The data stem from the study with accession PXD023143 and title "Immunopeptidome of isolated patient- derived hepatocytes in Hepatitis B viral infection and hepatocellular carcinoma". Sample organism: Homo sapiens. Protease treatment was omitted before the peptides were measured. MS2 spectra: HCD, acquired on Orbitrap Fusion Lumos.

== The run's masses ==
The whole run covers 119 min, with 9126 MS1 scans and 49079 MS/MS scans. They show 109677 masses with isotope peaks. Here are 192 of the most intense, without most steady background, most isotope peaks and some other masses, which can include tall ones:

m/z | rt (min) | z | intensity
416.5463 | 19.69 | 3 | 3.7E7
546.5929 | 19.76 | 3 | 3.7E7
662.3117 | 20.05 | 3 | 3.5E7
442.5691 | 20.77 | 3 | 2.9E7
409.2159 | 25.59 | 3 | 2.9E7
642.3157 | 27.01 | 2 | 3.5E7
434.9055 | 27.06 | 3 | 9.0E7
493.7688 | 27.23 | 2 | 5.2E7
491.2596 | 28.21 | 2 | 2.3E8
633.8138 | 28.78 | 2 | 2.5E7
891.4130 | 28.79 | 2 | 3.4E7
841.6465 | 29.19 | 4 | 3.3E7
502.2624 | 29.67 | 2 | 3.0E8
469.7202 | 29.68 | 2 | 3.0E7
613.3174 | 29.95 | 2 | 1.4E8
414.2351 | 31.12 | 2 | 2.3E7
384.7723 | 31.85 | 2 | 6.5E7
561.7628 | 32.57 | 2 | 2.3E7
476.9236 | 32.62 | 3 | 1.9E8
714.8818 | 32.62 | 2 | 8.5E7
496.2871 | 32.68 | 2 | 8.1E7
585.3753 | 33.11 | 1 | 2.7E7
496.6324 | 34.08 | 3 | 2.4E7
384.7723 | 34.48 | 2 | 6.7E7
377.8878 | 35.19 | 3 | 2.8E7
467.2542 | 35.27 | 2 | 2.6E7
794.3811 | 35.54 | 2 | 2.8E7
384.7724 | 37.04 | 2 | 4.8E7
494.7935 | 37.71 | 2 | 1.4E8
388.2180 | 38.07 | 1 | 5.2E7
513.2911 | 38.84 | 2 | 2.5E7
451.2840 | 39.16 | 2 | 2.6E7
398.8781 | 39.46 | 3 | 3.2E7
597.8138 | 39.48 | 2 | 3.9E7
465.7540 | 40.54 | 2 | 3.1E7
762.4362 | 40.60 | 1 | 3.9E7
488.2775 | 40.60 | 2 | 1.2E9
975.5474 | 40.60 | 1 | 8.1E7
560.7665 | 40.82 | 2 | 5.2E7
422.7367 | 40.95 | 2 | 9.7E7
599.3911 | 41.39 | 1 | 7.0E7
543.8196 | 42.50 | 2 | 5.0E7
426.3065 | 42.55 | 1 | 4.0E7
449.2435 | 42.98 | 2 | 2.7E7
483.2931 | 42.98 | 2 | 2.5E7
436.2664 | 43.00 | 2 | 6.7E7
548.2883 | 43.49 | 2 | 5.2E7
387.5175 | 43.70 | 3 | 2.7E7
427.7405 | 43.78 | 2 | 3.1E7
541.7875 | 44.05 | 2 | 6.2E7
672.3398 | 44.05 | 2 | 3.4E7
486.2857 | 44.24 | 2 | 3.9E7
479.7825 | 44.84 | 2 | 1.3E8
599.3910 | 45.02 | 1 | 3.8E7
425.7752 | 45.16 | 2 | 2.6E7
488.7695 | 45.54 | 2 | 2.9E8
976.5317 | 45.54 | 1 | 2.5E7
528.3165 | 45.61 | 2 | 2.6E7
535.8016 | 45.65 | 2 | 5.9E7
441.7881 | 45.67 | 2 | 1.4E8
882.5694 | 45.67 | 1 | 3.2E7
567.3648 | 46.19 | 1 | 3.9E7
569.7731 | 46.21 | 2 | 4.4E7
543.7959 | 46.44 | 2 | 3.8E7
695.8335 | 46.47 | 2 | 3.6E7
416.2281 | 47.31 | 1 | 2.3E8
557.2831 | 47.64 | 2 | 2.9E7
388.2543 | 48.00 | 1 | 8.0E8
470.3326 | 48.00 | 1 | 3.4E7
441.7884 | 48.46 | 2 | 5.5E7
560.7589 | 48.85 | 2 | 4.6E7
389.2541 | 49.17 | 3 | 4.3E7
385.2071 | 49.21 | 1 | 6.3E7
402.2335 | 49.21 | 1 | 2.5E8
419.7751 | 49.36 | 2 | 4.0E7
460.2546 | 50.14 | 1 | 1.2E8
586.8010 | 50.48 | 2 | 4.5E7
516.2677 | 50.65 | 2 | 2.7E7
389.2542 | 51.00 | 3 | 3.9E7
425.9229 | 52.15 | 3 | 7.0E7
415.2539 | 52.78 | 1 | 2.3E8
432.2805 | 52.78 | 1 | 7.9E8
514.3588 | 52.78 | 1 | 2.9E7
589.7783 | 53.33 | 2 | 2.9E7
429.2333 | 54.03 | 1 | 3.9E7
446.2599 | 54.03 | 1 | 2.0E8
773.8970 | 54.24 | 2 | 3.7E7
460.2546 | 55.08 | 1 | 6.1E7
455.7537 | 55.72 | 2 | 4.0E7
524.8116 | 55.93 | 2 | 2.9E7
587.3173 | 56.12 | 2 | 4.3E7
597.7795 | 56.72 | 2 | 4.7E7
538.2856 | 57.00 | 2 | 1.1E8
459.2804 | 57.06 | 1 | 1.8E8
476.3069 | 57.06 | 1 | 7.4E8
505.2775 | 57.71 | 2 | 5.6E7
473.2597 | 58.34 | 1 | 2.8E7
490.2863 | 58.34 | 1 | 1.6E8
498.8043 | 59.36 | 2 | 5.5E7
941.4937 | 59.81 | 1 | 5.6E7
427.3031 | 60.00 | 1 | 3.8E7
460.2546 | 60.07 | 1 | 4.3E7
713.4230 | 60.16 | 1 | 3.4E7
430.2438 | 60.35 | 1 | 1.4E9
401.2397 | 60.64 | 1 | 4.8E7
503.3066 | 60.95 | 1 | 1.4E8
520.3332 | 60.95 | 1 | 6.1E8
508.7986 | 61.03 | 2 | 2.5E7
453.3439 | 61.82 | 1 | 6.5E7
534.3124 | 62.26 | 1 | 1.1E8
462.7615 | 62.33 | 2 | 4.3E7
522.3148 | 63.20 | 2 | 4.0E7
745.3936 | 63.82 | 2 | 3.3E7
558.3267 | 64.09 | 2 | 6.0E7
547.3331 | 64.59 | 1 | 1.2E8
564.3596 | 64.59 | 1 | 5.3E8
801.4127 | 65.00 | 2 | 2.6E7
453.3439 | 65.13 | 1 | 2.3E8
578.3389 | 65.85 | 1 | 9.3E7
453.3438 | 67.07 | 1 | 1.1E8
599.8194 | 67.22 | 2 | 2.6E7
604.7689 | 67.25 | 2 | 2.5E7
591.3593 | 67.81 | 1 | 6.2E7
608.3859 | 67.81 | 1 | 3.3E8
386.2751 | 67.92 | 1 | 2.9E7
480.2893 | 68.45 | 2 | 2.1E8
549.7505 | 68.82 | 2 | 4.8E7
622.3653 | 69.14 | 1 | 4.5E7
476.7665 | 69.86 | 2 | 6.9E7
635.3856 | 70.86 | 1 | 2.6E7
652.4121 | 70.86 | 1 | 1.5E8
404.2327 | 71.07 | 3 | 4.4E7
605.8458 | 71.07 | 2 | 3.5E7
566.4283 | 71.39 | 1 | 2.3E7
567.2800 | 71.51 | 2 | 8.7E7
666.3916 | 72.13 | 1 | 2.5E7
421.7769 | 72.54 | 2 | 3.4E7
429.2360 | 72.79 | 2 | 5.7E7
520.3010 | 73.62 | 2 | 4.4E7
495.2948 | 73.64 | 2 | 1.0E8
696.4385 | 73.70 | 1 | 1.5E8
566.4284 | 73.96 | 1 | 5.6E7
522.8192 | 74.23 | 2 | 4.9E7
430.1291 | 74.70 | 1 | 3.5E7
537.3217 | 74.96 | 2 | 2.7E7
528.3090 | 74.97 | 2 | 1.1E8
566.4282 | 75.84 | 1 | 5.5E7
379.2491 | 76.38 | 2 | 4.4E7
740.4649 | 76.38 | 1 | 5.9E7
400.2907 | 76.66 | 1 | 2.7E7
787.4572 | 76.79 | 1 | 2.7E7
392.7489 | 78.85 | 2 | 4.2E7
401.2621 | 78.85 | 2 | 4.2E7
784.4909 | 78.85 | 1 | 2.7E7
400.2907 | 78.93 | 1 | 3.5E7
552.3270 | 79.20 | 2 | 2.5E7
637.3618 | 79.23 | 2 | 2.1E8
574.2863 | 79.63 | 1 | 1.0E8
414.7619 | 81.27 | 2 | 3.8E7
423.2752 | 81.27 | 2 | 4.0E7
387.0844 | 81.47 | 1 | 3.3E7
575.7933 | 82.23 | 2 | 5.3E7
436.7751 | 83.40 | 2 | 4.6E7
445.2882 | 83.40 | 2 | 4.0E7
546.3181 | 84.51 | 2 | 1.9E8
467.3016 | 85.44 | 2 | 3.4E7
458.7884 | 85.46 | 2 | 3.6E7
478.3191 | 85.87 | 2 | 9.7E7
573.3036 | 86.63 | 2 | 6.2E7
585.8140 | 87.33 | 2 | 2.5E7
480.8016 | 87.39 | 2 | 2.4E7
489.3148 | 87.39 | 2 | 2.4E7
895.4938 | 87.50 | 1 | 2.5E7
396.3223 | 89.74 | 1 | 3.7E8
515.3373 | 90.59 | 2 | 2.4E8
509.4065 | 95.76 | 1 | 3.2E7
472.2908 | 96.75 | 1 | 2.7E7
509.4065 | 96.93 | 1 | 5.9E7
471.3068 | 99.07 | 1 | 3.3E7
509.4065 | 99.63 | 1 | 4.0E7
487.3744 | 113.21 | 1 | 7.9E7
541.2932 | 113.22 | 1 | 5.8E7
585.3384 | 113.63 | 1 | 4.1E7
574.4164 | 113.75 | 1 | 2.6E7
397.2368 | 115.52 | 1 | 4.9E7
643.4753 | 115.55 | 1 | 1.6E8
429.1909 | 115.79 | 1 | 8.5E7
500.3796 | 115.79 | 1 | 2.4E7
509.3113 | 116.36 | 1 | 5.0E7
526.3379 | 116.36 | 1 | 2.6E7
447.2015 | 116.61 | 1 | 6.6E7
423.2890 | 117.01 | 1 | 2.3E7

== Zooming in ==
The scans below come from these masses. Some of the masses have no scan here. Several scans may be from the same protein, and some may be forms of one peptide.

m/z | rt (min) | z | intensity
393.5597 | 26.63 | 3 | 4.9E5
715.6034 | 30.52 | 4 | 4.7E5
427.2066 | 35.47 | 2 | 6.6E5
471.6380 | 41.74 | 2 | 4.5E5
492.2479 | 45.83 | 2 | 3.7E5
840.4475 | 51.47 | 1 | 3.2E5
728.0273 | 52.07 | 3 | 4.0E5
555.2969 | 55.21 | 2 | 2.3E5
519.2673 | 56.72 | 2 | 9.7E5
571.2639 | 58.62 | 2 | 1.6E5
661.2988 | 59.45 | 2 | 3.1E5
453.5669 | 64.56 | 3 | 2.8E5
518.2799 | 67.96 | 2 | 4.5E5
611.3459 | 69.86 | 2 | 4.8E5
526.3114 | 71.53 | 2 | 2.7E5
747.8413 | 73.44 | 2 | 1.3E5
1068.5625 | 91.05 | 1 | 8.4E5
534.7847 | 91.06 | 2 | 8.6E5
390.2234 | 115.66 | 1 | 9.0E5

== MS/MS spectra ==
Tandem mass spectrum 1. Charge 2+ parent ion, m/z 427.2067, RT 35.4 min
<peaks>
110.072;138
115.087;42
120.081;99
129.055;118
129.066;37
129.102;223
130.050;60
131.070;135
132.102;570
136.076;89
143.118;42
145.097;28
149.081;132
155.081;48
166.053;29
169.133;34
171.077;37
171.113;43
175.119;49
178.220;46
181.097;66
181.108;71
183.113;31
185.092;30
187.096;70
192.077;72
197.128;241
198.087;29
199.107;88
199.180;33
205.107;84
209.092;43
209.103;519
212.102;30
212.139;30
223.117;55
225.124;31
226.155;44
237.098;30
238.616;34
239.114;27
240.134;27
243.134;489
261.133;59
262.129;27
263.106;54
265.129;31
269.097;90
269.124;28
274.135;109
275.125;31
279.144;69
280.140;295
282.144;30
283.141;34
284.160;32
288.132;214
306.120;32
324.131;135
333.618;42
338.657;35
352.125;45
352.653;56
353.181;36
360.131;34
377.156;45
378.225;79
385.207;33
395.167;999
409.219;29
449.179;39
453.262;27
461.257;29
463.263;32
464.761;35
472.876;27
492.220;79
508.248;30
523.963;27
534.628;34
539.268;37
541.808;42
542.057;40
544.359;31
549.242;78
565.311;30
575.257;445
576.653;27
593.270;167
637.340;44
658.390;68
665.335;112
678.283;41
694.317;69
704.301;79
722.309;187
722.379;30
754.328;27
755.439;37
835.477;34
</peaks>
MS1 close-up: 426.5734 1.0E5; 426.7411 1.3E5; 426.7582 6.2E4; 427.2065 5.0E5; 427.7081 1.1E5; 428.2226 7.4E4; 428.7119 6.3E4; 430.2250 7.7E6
What each peak is: 132.102 y1 +L, 209.103 b2 +AH, 280.140 b3 +A, 395.167 b4 +D, 198.087 b4 2+, 492.220 b5 +P, 593.270 b6 +T, 722.309 b7 +E, 243.134 y2-H2O, 262.129 b3-H2O, 377.156 b4-H2O, 575.257 b6-H2O, 288.132 b6-H2O 2+, 704.301 b7-H2O, 352.653 b7-H2O 2+, 181.108 a2, 694.317 a7, 171.113 int PT-CO, 181.097 int PT-H2O, 199.107 int PT, 324.131 int HAD, 110.072 H immonium
Leading candidate: AHADPTEL
Assignment confidence: 0.99
Also possible: nothing close

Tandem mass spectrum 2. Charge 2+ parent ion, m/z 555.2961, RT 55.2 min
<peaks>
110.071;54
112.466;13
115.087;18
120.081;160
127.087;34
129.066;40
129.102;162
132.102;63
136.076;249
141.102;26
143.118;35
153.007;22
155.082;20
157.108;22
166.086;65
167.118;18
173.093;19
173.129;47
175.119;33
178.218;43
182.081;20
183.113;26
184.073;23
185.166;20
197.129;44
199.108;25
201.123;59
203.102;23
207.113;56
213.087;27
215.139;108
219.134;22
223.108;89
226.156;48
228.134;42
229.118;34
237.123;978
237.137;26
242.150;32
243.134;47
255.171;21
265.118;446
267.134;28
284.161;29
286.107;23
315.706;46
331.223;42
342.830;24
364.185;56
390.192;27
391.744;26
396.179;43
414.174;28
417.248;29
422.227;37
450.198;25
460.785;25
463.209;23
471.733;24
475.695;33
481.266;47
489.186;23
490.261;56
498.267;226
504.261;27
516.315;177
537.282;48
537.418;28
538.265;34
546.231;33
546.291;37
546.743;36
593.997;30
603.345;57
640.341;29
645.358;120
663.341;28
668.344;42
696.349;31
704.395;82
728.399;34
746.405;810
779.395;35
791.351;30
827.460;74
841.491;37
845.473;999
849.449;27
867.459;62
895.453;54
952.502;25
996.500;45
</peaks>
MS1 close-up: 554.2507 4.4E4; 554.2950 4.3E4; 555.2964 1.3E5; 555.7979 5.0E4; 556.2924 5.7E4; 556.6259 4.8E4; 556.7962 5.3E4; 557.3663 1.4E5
What each peak is: 132.102 y1 +L, 417.248 y3 +RE, 516.315 y4 +V, 645.358 y5 +E, 746.405 y6 +T, 845.473 y7 +V, 265.118 b2 +TY, 364.185 b3 +V, 849.449 b7, 243.134 y2-H2O, 728.399 y6-H2O, 827.460 y7-H2O, 237.123 a2, 546.291 p-H2O 2+, 173.129 int VT-CO, 183.113 int VT-H2O, 201.123 int VT, 229.118 int EV, 136.076 Y immonium
Leading candidate: TYVTEVREL
Assignment confidence: 0.99
Also possible: nothing close

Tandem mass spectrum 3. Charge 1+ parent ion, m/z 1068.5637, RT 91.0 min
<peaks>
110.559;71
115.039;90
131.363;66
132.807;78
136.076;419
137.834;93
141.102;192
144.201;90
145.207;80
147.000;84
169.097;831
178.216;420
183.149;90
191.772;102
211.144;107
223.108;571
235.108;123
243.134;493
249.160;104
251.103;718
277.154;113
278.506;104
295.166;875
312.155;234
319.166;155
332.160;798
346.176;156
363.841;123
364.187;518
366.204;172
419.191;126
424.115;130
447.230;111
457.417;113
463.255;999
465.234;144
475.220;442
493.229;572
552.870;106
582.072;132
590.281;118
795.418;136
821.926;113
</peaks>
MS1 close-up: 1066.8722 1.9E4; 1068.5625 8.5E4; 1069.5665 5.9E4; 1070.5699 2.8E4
What each peak is: 295.166 y2 +YL, 366.204 y3 +A, 463.255 y4 +P, 251.103 b2 +SY, 364.187 b3 +I, 493.229 b4 +E, 277.154 y2-H2O, 475.220 b4-H2O, 223.108 a2, 465.234 a4, 141.102 int PA-CO, 169.097 int PA, 183.149 int LP-CO, 211.144 int LP, 235.108 int AY, 243.134 int IE, 332.160 int PAY, 136.076 Y immonium
Leading candidate: SYIELPAYL
Assignment confidence: 0.99
Also possible: nothing close

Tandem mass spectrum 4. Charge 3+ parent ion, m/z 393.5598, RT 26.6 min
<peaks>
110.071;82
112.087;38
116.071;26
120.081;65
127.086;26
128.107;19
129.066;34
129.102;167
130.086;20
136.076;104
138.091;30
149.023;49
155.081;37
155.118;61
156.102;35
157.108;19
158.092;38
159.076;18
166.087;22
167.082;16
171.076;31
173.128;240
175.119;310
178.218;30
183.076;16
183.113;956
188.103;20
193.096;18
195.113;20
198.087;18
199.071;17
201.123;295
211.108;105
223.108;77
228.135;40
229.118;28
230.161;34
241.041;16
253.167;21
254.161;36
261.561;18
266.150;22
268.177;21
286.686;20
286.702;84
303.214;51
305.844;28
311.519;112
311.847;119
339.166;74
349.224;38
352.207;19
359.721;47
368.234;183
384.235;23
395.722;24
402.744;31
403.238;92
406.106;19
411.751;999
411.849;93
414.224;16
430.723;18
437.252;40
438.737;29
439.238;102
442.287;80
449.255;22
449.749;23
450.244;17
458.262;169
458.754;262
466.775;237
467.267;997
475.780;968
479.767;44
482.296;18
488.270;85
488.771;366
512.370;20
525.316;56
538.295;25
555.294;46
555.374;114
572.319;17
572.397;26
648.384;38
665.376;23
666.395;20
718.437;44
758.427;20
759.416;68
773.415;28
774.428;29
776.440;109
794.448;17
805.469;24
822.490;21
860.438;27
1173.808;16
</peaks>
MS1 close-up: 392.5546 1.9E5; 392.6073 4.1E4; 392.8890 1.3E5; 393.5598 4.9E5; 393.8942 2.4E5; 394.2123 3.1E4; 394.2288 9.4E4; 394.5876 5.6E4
What each peak is: 175.119 y1 +R, 303.214 y2 +K, 230.161 y3 2+ +R, 572.397 y4 +I, 286.702 y4 2+, 368.234 y5 2+ +Y, 822.490 y6 +S, 411.751 y6 2+, 475.780 y7 2+ +Q, 525.316 y8 2+ +V, 229.118 b2 +EV, 438.737 b7 2+, 157.108 y1-H2O, 158.092 y1-NH3, 442.287 y3-NH3, 555.374 y4-NH3, 718.437 y5-NH3, 359.721 y5-NH3 2+, 805.469 y6-NH3, 402.744 y6-H2O 2+, 403.238 y6-NH3 2+, 466.775 y7-H2O 2+, 467.267 y7-NH3 2+, 211.108 b2-H2O, 339.166 b3-H2O, 201.123 a2, 228.135 int VQ, 112.087 R-NH3 immonium, 136.076 Y immonium
Leading candidate: EVQSYIRKR
Assignment confidence: 0.99
Also possible: nothing close

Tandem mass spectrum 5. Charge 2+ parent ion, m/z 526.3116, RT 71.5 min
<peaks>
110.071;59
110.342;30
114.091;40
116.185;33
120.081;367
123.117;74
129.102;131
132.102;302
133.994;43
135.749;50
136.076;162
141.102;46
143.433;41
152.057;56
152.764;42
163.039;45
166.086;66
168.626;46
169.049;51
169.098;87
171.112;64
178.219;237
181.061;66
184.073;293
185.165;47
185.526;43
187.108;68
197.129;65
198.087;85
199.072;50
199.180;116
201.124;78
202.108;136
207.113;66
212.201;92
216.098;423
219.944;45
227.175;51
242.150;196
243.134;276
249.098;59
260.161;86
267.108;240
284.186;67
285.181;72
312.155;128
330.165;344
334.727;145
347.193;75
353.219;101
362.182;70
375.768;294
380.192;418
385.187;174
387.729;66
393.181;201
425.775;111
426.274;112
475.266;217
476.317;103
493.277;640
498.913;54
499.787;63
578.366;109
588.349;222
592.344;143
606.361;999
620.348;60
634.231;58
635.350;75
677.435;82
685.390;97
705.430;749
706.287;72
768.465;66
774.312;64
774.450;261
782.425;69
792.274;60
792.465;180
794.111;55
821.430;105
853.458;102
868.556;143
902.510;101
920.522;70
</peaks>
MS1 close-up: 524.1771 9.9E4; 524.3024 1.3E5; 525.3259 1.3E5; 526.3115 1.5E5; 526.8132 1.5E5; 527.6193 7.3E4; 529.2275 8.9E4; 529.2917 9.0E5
What each peak is: 132.102 y1 +L, 260.161 y2 +Q, 347.193 y3 +S, 267.108 b2 +EH, 380.192 b3 +L, 493.277 b4 +I, 606.361 b5 +L, 705.430 b6 +V, 353.219 b6 2+, 792.465 b7 +S, 920.522 b8 +Q, 114.091 y1-H2O, 242.150 y2-H2O, 243.134 y2-NH3, 330.165 y3-NH3, 249.098 b2-H2O, 362.182 b3-H2O, 475.266 b4-H2O, 588.349 b5-H2O, 774.450 b7-H2O, 387.729 b7-H2O 2+, 902.510 b8-H2O, 578.366 a5, 677.435 a6, 169.098 int VS-H2O, 187.108 int VS, 198.087 int SQ-H2O, 199.180 int LI-CO, 216.098 int SQ, 227.175 int LI, 110.071 H immonium
Leading candidate: EHLILVSQL
Assignment confidence: 0.99
Also possible: nothing close

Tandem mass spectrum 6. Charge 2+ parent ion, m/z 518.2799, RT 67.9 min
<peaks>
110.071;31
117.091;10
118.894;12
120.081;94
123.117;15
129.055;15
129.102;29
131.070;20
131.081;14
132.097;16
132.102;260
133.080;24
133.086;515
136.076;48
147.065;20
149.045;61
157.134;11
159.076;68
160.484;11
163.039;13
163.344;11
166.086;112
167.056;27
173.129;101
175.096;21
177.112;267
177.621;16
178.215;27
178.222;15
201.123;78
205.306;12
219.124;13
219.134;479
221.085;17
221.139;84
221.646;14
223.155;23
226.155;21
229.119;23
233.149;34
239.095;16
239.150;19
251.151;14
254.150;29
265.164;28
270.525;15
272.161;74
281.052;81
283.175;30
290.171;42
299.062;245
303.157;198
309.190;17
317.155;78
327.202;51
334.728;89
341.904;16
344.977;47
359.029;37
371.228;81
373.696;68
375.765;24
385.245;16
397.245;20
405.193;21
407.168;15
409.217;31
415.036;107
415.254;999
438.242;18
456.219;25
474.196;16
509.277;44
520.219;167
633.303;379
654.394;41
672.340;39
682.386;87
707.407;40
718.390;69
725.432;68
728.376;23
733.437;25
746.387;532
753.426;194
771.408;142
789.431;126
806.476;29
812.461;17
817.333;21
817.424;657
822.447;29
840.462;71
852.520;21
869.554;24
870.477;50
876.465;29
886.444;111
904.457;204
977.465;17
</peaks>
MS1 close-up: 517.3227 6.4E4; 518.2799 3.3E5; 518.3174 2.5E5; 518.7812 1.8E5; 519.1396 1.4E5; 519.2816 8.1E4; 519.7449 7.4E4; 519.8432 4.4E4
What each peak is: 132.102 y1 +L, 219.134 y2 +S, 290.171 y3 +A, 405.193 b3 +RTM(+15.99), 520.219 b4 +D, 633.303 b5 +I, 317.155 b5 2+, 746.387 b6 +L, 373.696 b6 2+, 817.424 b7 +A, 409.217 b7 2+, 904.457 b8 +S, 201.123 y2-H2O, 272.161 y3-H2O, 385.245 y4-H2O, 456.219 b4-CH4SO, 682.386 b6-CH4SO, 728.376 b6-H2O, 753.426 b7-CH4SO, 840.462 b8-CH4SO, 886.444 b8-H2O, 718.390 a6, 789.431 a7, 876.465 a8, 509.277 p-H2O 2+
Leading candidate: RTM(+15.99)DILASL
Assignment confidence: 0.99
Also possible: nothing close

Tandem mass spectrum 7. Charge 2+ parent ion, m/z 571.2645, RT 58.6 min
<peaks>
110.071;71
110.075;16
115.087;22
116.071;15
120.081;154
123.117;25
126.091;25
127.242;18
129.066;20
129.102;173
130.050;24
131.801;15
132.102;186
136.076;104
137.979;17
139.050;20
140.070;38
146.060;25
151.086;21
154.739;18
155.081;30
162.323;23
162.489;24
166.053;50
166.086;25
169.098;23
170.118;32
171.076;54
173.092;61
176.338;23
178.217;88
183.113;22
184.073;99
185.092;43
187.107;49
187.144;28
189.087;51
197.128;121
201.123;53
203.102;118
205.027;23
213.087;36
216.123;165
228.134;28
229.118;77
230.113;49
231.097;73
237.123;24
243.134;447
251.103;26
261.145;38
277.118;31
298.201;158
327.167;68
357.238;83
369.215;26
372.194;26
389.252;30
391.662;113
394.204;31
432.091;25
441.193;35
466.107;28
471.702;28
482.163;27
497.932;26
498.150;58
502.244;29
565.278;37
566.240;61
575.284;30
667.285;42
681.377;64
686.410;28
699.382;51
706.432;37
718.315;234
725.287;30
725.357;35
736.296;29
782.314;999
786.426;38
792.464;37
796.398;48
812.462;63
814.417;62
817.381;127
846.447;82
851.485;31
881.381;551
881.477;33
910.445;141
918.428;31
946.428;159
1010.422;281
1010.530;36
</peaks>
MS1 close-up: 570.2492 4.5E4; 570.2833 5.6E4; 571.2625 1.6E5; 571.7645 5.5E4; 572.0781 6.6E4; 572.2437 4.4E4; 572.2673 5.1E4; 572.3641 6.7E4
What each peak is: 132.102 y1 +L, 261.145 y2 +E, 566.240 b4, 667.285 b5 +T, 782.314 b6 +D, 391.662 b6 2+, 881.381 b7 +V, 441.193 b7 2+, 1010.422 b8 +E, 243.134 y2-H2O, 502.244 b4-CH4SO, 718.315 b6-CH4SO, 817.381 b7-CH4SO, 946.428 b8-CH4SO, 201.123 int VE-CO, 229.118 int VE, 120.081 F immonium
Leading candidate: M(+15.99)RFDTDVEL
Assignment confidence: 0.85
Also possible: none of these (prob. 0.15)

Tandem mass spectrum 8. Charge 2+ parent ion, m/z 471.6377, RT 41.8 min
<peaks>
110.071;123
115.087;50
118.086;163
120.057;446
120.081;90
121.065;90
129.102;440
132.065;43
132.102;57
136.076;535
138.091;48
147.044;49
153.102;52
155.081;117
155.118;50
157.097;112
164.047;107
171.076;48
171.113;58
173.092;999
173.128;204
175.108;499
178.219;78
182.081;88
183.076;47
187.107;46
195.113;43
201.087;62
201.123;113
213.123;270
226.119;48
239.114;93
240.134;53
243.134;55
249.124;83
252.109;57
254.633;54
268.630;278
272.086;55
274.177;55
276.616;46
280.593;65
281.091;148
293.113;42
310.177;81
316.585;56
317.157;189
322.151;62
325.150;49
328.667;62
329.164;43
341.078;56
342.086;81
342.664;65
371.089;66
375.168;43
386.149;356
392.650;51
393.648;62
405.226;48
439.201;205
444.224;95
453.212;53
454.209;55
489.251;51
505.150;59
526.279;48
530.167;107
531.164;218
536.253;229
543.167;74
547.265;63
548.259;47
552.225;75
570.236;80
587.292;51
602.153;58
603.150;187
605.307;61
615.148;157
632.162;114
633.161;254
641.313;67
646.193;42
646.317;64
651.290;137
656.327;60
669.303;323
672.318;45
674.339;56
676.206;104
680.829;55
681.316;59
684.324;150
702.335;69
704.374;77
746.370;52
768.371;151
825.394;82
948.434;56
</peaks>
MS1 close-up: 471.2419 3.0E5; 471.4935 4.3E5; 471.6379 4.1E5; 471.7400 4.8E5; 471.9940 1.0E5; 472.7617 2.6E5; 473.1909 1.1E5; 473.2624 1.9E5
What each peak is: none
Leading candidate: no confident match

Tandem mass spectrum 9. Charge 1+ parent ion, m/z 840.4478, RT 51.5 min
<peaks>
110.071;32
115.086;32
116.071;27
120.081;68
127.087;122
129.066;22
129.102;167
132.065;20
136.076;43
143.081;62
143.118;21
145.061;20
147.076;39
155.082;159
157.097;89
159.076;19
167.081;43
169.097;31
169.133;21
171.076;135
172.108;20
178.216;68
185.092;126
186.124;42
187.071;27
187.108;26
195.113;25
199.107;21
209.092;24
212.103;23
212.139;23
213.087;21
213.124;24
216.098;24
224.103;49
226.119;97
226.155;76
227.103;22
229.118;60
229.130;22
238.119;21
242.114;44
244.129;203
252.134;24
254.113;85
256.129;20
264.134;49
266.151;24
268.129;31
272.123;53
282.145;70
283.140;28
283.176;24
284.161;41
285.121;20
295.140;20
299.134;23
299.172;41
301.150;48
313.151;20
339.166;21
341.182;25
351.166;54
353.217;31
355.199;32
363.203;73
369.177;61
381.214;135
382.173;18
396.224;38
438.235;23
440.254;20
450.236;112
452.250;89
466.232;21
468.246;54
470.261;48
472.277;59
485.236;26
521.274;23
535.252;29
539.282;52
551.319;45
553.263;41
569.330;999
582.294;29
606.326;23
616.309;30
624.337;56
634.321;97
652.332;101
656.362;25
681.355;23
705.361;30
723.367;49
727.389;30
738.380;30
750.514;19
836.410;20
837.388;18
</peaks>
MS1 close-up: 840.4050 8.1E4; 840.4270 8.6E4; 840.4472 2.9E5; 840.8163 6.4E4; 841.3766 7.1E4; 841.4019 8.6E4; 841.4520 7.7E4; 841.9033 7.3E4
What each peak is: 472.277 y5, 569.330 y6 +P, 656.362 y7 +S, 185.092 b2 +SP, 272.123 b3 +S, 369.177 b4 +P, 466.232 b5 +P, 553.263 b6 +S, 652.332 b7 +V, 723.367 b8 +A, 551.319 y6-H2O, 351.166 b4-H2O, 535.252 b6-H2O, 634.321 b7-H2O, 705.361 b8-H2O, 157.097 a2, 244.129 a3, 341.182 a4, 438.235 a5, 624.337 a7, 264.134 int PSP-H2O, 266.151 int PSV-H2O, 282.145 int PSP, 284.161 int PSV, 355.199 int PSVA, 381.214 int PPSV, 452.250 int PPSVA
Leading candidate: SPSPPSVAV
Assignment confidence: 0.95
Also possible: nothing close

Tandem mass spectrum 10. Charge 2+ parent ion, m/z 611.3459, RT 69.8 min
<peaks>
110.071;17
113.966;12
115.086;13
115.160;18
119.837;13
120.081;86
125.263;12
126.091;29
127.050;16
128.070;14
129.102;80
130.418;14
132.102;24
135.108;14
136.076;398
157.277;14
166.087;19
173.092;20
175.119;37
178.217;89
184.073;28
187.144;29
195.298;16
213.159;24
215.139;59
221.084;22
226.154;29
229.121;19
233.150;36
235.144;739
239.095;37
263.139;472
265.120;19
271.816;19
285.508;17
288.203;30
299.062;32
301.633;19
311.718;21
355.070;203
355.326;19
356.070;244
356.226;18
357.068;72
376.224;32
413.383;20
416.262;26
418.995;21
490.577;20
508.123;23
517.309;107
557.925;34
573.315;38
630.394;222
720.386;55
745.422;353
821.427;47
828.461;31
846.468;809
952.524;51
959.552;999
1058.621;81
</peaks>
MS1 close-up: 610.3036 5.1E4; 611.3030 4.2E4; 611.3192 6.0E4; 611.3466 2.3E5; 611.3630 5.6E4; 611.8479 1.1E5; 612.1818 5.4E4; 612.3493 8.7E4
What each peak is: 175.119 y1 +R, 288.203 y2 +L, 416.262 y3 +Q, 517.309 y4 +T, 630.394 y5 +L, 745.422 y6 +D, 846.468 y7 +T, 959.552 y8 +I, 1058.621 y9 +V, 263.139 b2 +YV, 376.224 b3 +I, 828.461 y7-H2O, 235.144 a2, 187.144 int IT-CO, 213.159 int VI, 215.139 int IT, 136.076 Y immonium
Leading candidate: YVITDLTQLR
Assignment confidence: 0.99
Also possible: nothing close

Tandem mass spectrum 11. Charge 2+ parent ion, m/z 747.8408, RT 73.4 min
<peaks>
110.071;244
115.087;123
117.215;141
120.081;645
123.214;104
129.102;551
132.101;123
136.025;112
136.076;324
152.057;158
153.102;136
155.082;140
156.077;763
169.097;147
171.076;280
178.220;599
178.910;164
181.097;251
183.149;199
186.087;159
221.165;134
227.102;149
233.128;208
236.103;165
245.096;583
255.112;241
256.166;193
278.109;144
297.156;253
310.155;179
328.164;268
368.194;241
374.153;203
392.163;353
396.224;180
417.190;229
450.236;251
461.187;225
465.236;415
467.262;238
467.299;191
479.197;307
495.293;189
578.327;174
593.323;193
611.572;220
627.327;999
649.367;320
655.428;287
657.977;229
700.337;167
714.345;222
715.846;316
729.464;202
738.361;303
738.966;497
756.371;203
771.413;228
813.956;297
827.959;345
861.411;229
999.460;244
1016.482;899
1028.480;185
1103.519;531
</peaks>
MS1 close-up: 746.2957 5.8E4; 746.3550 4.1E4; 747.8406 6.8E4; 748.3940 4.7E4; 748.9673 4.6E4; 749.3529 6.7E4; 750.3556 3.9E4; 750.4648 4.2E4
What each peak is: 156.077 y1 +H, 417.190 y3 +NF, 627.327 y5 +PL, 756.371 y6 +E, 1016.482 y8 +PY, 1103.519 y9 +S, 245.096 b2 +M(+15.99)P, 392.163 b3 +F, 479.197 b4 +S, 738.361 y6-H2O, 999.460 y8-NH3, 181.097 b2-CH4SO, 328.164 b3-CH4SO, 374.153 b3-H2O, 461.187 b4-H2O, 715.846 p-CH4SO 2+, 714.345 int PYEPLN, 110.071 H immonium, 120.081 F immonium, 136.076 Y immonium
Leading candidate: M(+15.99)PFSPYEPLNFH
Assignment confidence: 0.99
Also possible: nothing close

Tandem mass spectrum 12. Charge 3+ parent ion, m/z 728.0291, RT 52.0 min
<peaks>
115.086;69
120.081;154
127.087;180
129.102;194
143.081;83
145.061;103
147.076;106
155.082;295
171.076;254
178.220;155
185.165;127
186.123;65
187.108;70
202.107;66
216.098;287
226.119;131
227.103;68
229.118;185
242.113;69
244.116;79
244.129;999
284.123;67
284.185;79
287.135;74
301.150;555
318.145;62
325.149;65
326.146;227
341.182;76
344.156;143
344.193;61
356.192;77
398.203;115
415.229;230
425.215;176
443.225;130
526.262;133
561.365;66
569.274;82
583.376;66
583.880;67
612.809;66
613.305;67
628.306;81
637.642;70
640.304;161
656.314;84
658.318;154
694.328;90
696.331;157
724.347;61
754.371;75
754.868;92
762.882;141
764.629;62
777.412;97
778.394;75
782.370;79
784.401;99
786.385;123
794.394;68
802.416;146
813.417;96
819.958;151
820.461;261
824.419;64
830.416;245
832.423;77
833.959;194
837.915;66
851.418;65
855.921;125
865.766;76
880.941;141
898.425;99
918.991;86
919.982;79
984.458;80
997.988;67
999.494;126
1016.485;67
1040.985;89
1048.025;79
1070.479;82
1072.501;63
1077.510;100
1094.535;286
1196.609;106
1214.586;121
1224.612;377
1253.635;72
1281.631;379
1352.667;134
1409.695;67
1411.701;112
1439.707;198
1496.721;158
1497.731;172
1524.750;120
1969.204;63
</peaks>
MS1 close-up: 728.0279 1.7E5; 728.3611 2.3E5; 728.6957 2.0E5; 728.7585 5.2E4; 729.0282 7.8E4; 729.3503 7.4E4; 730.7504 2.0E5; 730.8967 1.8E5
What each peak is: none
Leading candidate: not identified

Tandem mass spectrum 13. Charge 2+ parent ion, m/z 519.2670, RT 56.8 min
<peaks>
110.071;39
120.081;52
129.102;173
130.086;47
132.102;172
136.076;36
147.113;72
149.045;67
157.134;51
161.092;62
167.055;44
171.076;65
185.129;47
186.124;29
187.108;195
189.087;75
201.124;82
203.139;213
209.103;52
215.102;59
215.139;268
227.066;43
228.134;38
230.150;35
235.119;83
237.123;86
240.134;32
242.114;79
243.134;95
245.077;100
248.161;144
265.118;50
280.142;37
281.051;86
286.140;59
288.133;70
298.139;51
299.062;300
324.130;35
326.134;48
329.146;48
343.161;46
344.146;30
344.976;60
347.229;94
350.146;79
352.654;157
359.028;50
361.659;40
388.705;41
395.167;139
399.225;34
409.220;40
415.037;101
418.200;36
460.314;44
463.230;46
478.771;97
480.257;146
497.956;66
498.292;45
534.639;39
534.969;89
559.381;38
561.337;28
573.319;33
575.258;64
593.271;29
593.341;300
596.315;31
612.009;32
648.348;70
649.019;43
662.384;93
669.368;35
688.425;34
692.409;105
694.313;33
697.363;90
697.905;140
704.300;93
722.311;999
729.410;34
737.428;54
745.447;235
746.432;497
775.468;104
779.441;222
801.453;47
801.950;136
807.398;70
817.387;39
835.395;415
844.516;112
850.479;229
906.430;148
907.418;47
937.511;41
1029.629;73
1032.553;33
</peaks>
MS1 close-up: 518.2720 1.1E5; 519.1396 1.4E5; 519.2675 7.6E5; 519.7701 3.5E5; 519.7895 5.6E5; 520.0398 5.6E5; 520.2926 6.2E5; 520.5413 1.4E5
Against scan 1, the neutral mass is about 184.12 Da heavier. Shared peaks include scan 1's b2, b3, b4, b6, b7 and y1.
What each peak is: 132.102 y1 +L, 203.139 y2 +A, 209.103 b2 +AH, 280.142 b3 +A, 395.167 b4 +D, 593.271 b6 +PT, 722.311 b7 +E, 361.659 b7 2+, 835.395 b8 +L, 418.200 b8 2+, 906.430 b9 +A, 185.129 y2-H2O, 575.258 b6-H2O, 288.133 b6-H2O 2+, 704.300 b7-H2O, 352.654 b7-H2O 2+, 817.387 b8-H2O, 694.313 a7, 807.398 a8, 324.130 int HAD, 110.071 H immonium
Leading candidate: AHADPTELAL
Assignment confidence: 0.99
Also possible: nothing close

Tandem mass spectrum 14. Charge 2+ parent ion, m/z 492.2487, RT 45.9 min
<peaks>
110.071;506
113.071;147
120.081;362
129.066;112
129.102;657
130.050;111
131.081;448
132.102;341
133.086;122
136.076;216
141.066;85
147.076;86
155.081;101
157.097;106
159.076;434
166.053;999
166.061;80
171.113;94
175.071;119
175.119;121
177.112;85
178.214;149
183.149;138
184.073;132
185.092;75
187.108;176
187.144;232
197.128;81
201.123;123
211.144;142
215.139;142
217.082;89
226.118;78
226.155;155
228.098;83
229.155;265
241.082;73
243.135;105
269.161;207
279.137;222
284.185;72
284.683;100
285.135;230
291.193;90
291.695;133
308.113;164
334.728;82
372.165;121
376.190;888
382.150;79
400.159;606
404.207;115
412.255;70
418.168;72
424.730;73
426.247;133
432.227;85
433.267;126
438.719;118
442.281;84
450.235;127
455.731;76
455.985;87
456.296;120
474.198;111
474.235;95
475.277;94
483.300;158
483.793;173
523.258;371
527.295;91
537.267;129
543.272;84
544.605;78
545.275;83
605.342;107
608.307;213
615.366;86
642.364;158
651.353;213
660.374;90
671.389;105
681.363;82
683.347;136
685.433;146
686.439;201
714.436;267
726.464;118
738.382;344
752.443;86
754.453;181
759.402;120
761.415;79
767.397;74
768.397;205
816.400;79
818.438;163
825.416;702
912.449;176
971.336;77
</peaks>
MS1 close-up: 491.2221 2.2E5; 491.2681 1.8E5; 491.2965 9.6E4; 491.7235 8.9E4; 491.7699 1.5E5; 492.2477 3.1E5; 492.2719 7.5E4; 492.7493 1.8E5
What each peak is: 166.053 y1 +M(+15.99), 279.137 y2 +L, 376.190 y3 +P, 523.258 y4 +F, 651.353 y5 +K, 738.382 y6 +S, 825.416 y7 +S, 912.449 y8 +S, 159.076 b2 +AS, 608.307 b6, 818.438 b8 +PL, 215.139 y2-CH4SO, 761.415 y7-CH4SO, 404.207 y7-H2O 2+, 141.066 b2-H2O, 228.098 b3-H2O, 131.081 a2, 450.235 int SSKF, 120.081 F immonium
Leading candidate: ASSSKFPLM(+15.99)
Assignment confidence: 0.99
Also possible: nothing close

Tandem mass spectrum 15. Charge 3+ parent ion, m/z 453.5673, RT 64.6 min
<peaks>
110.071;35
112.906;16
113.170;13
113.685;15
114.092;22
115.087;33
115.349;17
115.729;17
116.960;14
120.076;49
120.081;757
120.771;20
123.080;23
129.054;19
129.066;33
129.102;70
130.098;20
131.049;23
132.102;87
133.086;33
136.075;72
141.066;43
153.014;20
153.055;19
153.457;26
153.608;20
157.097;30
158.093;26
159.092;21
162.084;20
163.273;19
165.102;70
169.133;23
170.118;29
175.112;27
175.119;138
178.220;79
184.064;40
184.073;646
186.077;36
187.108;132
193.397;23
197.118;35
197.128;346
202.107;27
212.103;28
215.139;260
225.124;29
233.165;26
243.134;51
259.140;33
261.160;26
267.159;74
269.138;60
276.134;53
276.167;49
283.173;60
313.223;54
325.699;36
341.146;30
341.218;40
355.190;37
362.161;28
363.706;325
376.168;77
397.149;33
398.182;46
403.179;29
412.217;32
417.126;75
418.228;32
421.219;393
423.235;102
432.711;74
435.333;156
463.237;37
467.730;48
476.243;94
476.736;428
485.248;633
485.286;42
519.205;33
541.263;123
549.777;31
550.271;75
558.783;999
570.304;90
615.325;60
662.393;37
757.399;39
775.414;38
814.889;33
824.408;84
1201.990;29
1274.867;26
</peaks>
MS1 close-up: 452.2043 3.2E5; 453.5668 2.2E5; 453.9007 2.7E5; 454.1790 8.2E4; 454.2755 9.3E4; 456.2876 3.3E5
What each peak is: 175.119 y1 +R, 276.167 y2 +T, 423.235 y3 +F, 570.304 y4 +F, 363.706 y5 2+ +R, 421.219 y6 2+ +D, 485.248 y7 2+ +Q, 558.783 y8 2+ +F, 615.325 y9 2+ +L, 243.134 b2 +EL, 158.093 y1-NH3, 259.140 y2-NH3, 355.190 y5-NH3 2+, 824.408 y6-NH3, 412.217 y6-H2O 2+, 476.243 y7-H2O 2+, 476.736 y7-NH3 2+, 549.777 y8-H2O 2+, 550.271 y8-NH3 2+, 225.124 b2-H2O, 215.139 a2, 233.165 int LF-CO, 261.160 int LF, 276.134 int FQ, 120.081 F immonium
Leading candidate: ELFQDRFFTR
Assignment confidence: 0.99
Also possible: nothing close

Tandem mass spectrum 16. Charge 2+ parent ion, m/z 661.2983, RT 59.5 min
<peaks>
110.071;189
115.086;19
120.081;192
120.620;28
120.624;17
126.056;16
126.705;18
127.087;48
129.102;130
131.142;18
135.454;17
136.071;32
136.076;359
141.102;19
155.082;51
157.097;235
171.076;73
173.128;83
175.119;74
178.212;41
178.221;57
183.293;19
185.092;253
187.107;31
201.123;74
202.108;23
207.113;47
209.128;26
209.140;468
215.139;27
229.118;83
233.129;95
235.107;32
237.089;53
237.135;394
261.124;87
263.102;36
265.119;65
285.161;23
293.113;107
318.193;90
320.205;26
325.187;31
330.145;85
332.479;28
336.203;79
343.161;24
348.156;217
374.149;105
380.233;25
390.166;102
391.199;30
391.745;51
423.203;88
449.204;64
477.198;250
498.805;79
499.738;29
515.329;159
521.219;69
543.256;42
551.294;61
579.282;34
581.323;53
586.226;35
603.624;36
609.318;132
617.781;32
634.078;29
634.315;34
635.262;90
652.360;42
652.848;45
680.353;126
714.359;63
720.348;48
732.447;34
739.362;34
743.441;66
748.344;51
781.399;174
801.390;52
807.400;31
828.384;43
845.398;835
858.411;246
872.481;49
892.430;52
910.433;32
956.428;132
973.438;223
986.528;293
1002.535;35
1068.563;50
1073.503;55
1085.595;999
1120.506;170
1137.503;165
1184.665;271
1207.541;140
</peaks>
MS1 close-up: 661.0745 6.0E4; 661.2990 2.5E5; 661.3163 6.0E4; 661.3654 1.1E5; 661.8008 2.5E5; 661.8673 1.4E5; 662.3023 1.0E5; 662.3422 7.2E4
What each peak is: 237.089 y2 +AM(+15.99), 374.149 y3 +H, 521.219 y4 +F, 635.262 y5 +N, 748.344 y6 +L, 845.398 y7 +P, 423.203 y7 2+, 1137.503 y9 +YE, 617.781 y10 2+ +P, 185.092 b2 +SP, 348.156 b3 +Y, 477.198 b4 +E, 543.256 b9 2+, 781.399 y7-CH4SO, 956.428 y8-H2O, 1073.503 y9-CH4SO, 330.145 b3-H2O, 157.097 a2, 449.204 a4, 325.187 int PLN, 390.166 int PYE, 609.318 int PLNFH, 680.353 int PLNFHA, 110.071 H immonium, 120.081 F immonium, 136.076 Y immonium
Leading candidate: SPYEPLNFHAM(+15.99)
Assignment confidence: 0.99
Also possible: nothing close
Likely also present: HVVNEIDNILR/2 at m/z 661.37, with 175.119 y1, 237.135 b2, 336.203 b3, 515.329 y4, 743.441 y6, 807.400 b7, 872.481 y7, 986.528 y8, 1085.595 y9, 1184.665 y10

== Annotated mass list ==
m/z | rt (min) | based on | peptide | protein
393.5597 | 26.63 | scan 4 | EVQSYIRKR | KTN1
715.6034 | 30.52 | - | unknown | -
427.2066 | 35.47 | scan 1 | AHADPTEL | TUBGCP2
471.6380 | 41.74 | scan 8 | unknown | -
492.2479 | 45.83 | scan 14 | ASSSKFPLM(+15.99) | LAPTM5
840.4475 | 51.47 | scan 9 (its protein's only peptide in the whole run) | SPSPPSVAV | COP1 (rests on one peptide)
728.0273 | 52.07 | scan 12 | unknown | -
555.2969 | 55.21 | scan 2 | TYVTEVREL | KTN1
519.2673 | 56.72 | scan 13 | AHADPTELAL | TUBGCP2
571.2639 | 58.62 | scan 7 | M(+15.99)RFDTDVEL | -
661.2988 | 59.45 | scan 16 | SPYEPLNFHAM(+15.99) | CLU
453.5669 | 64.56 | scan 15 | ELFQDRFFTR | CLU
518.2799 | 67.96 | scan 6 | RTM(+15.99)DILASL | TUBGCP2
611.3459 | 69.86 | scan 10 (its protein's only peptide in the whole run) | YVITDLTQLR | IRAK2 (rests on one peptide)
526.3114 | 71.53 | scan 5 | EHLILVSQL | TUBGCP2
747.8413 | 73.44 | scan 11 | M(+15.99)PFSPYEPLNFH | CLU
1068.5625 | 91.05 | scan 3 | SYIELPAYL | LAPTM5
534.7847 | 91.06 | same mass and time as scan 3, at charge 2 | SYIELPAYL | LAPTM5
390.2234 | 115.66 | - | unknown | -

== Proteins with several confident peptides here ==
- Scans 1, 5, 6 and 13: 4 peptides of Gamma-tubulin complex component 2 (TUBGCP2, Q9BSJ2). These scans cover residues 302-310, 333-341 and 601-610 of its 902 residues.
- Scans 2 and 4: 2 peptides of Kinectin (KTN1, Q86UP2). These scans cover residues 499-507 and 1222-1230 of its 1357 residues.
- Scans 3 and 14: 2 peptides of Lysosomal-associated transmembrane protein 5 (LAPTM5, Q13571). These scans cover residues 113-121 and 129-137 of its 262 residues.
- Scans 11, 15 and 16: 3 peptides of Clusterin (CLU, P10909). These scans cover residues 189-198 and 230-243 of its 449 residues.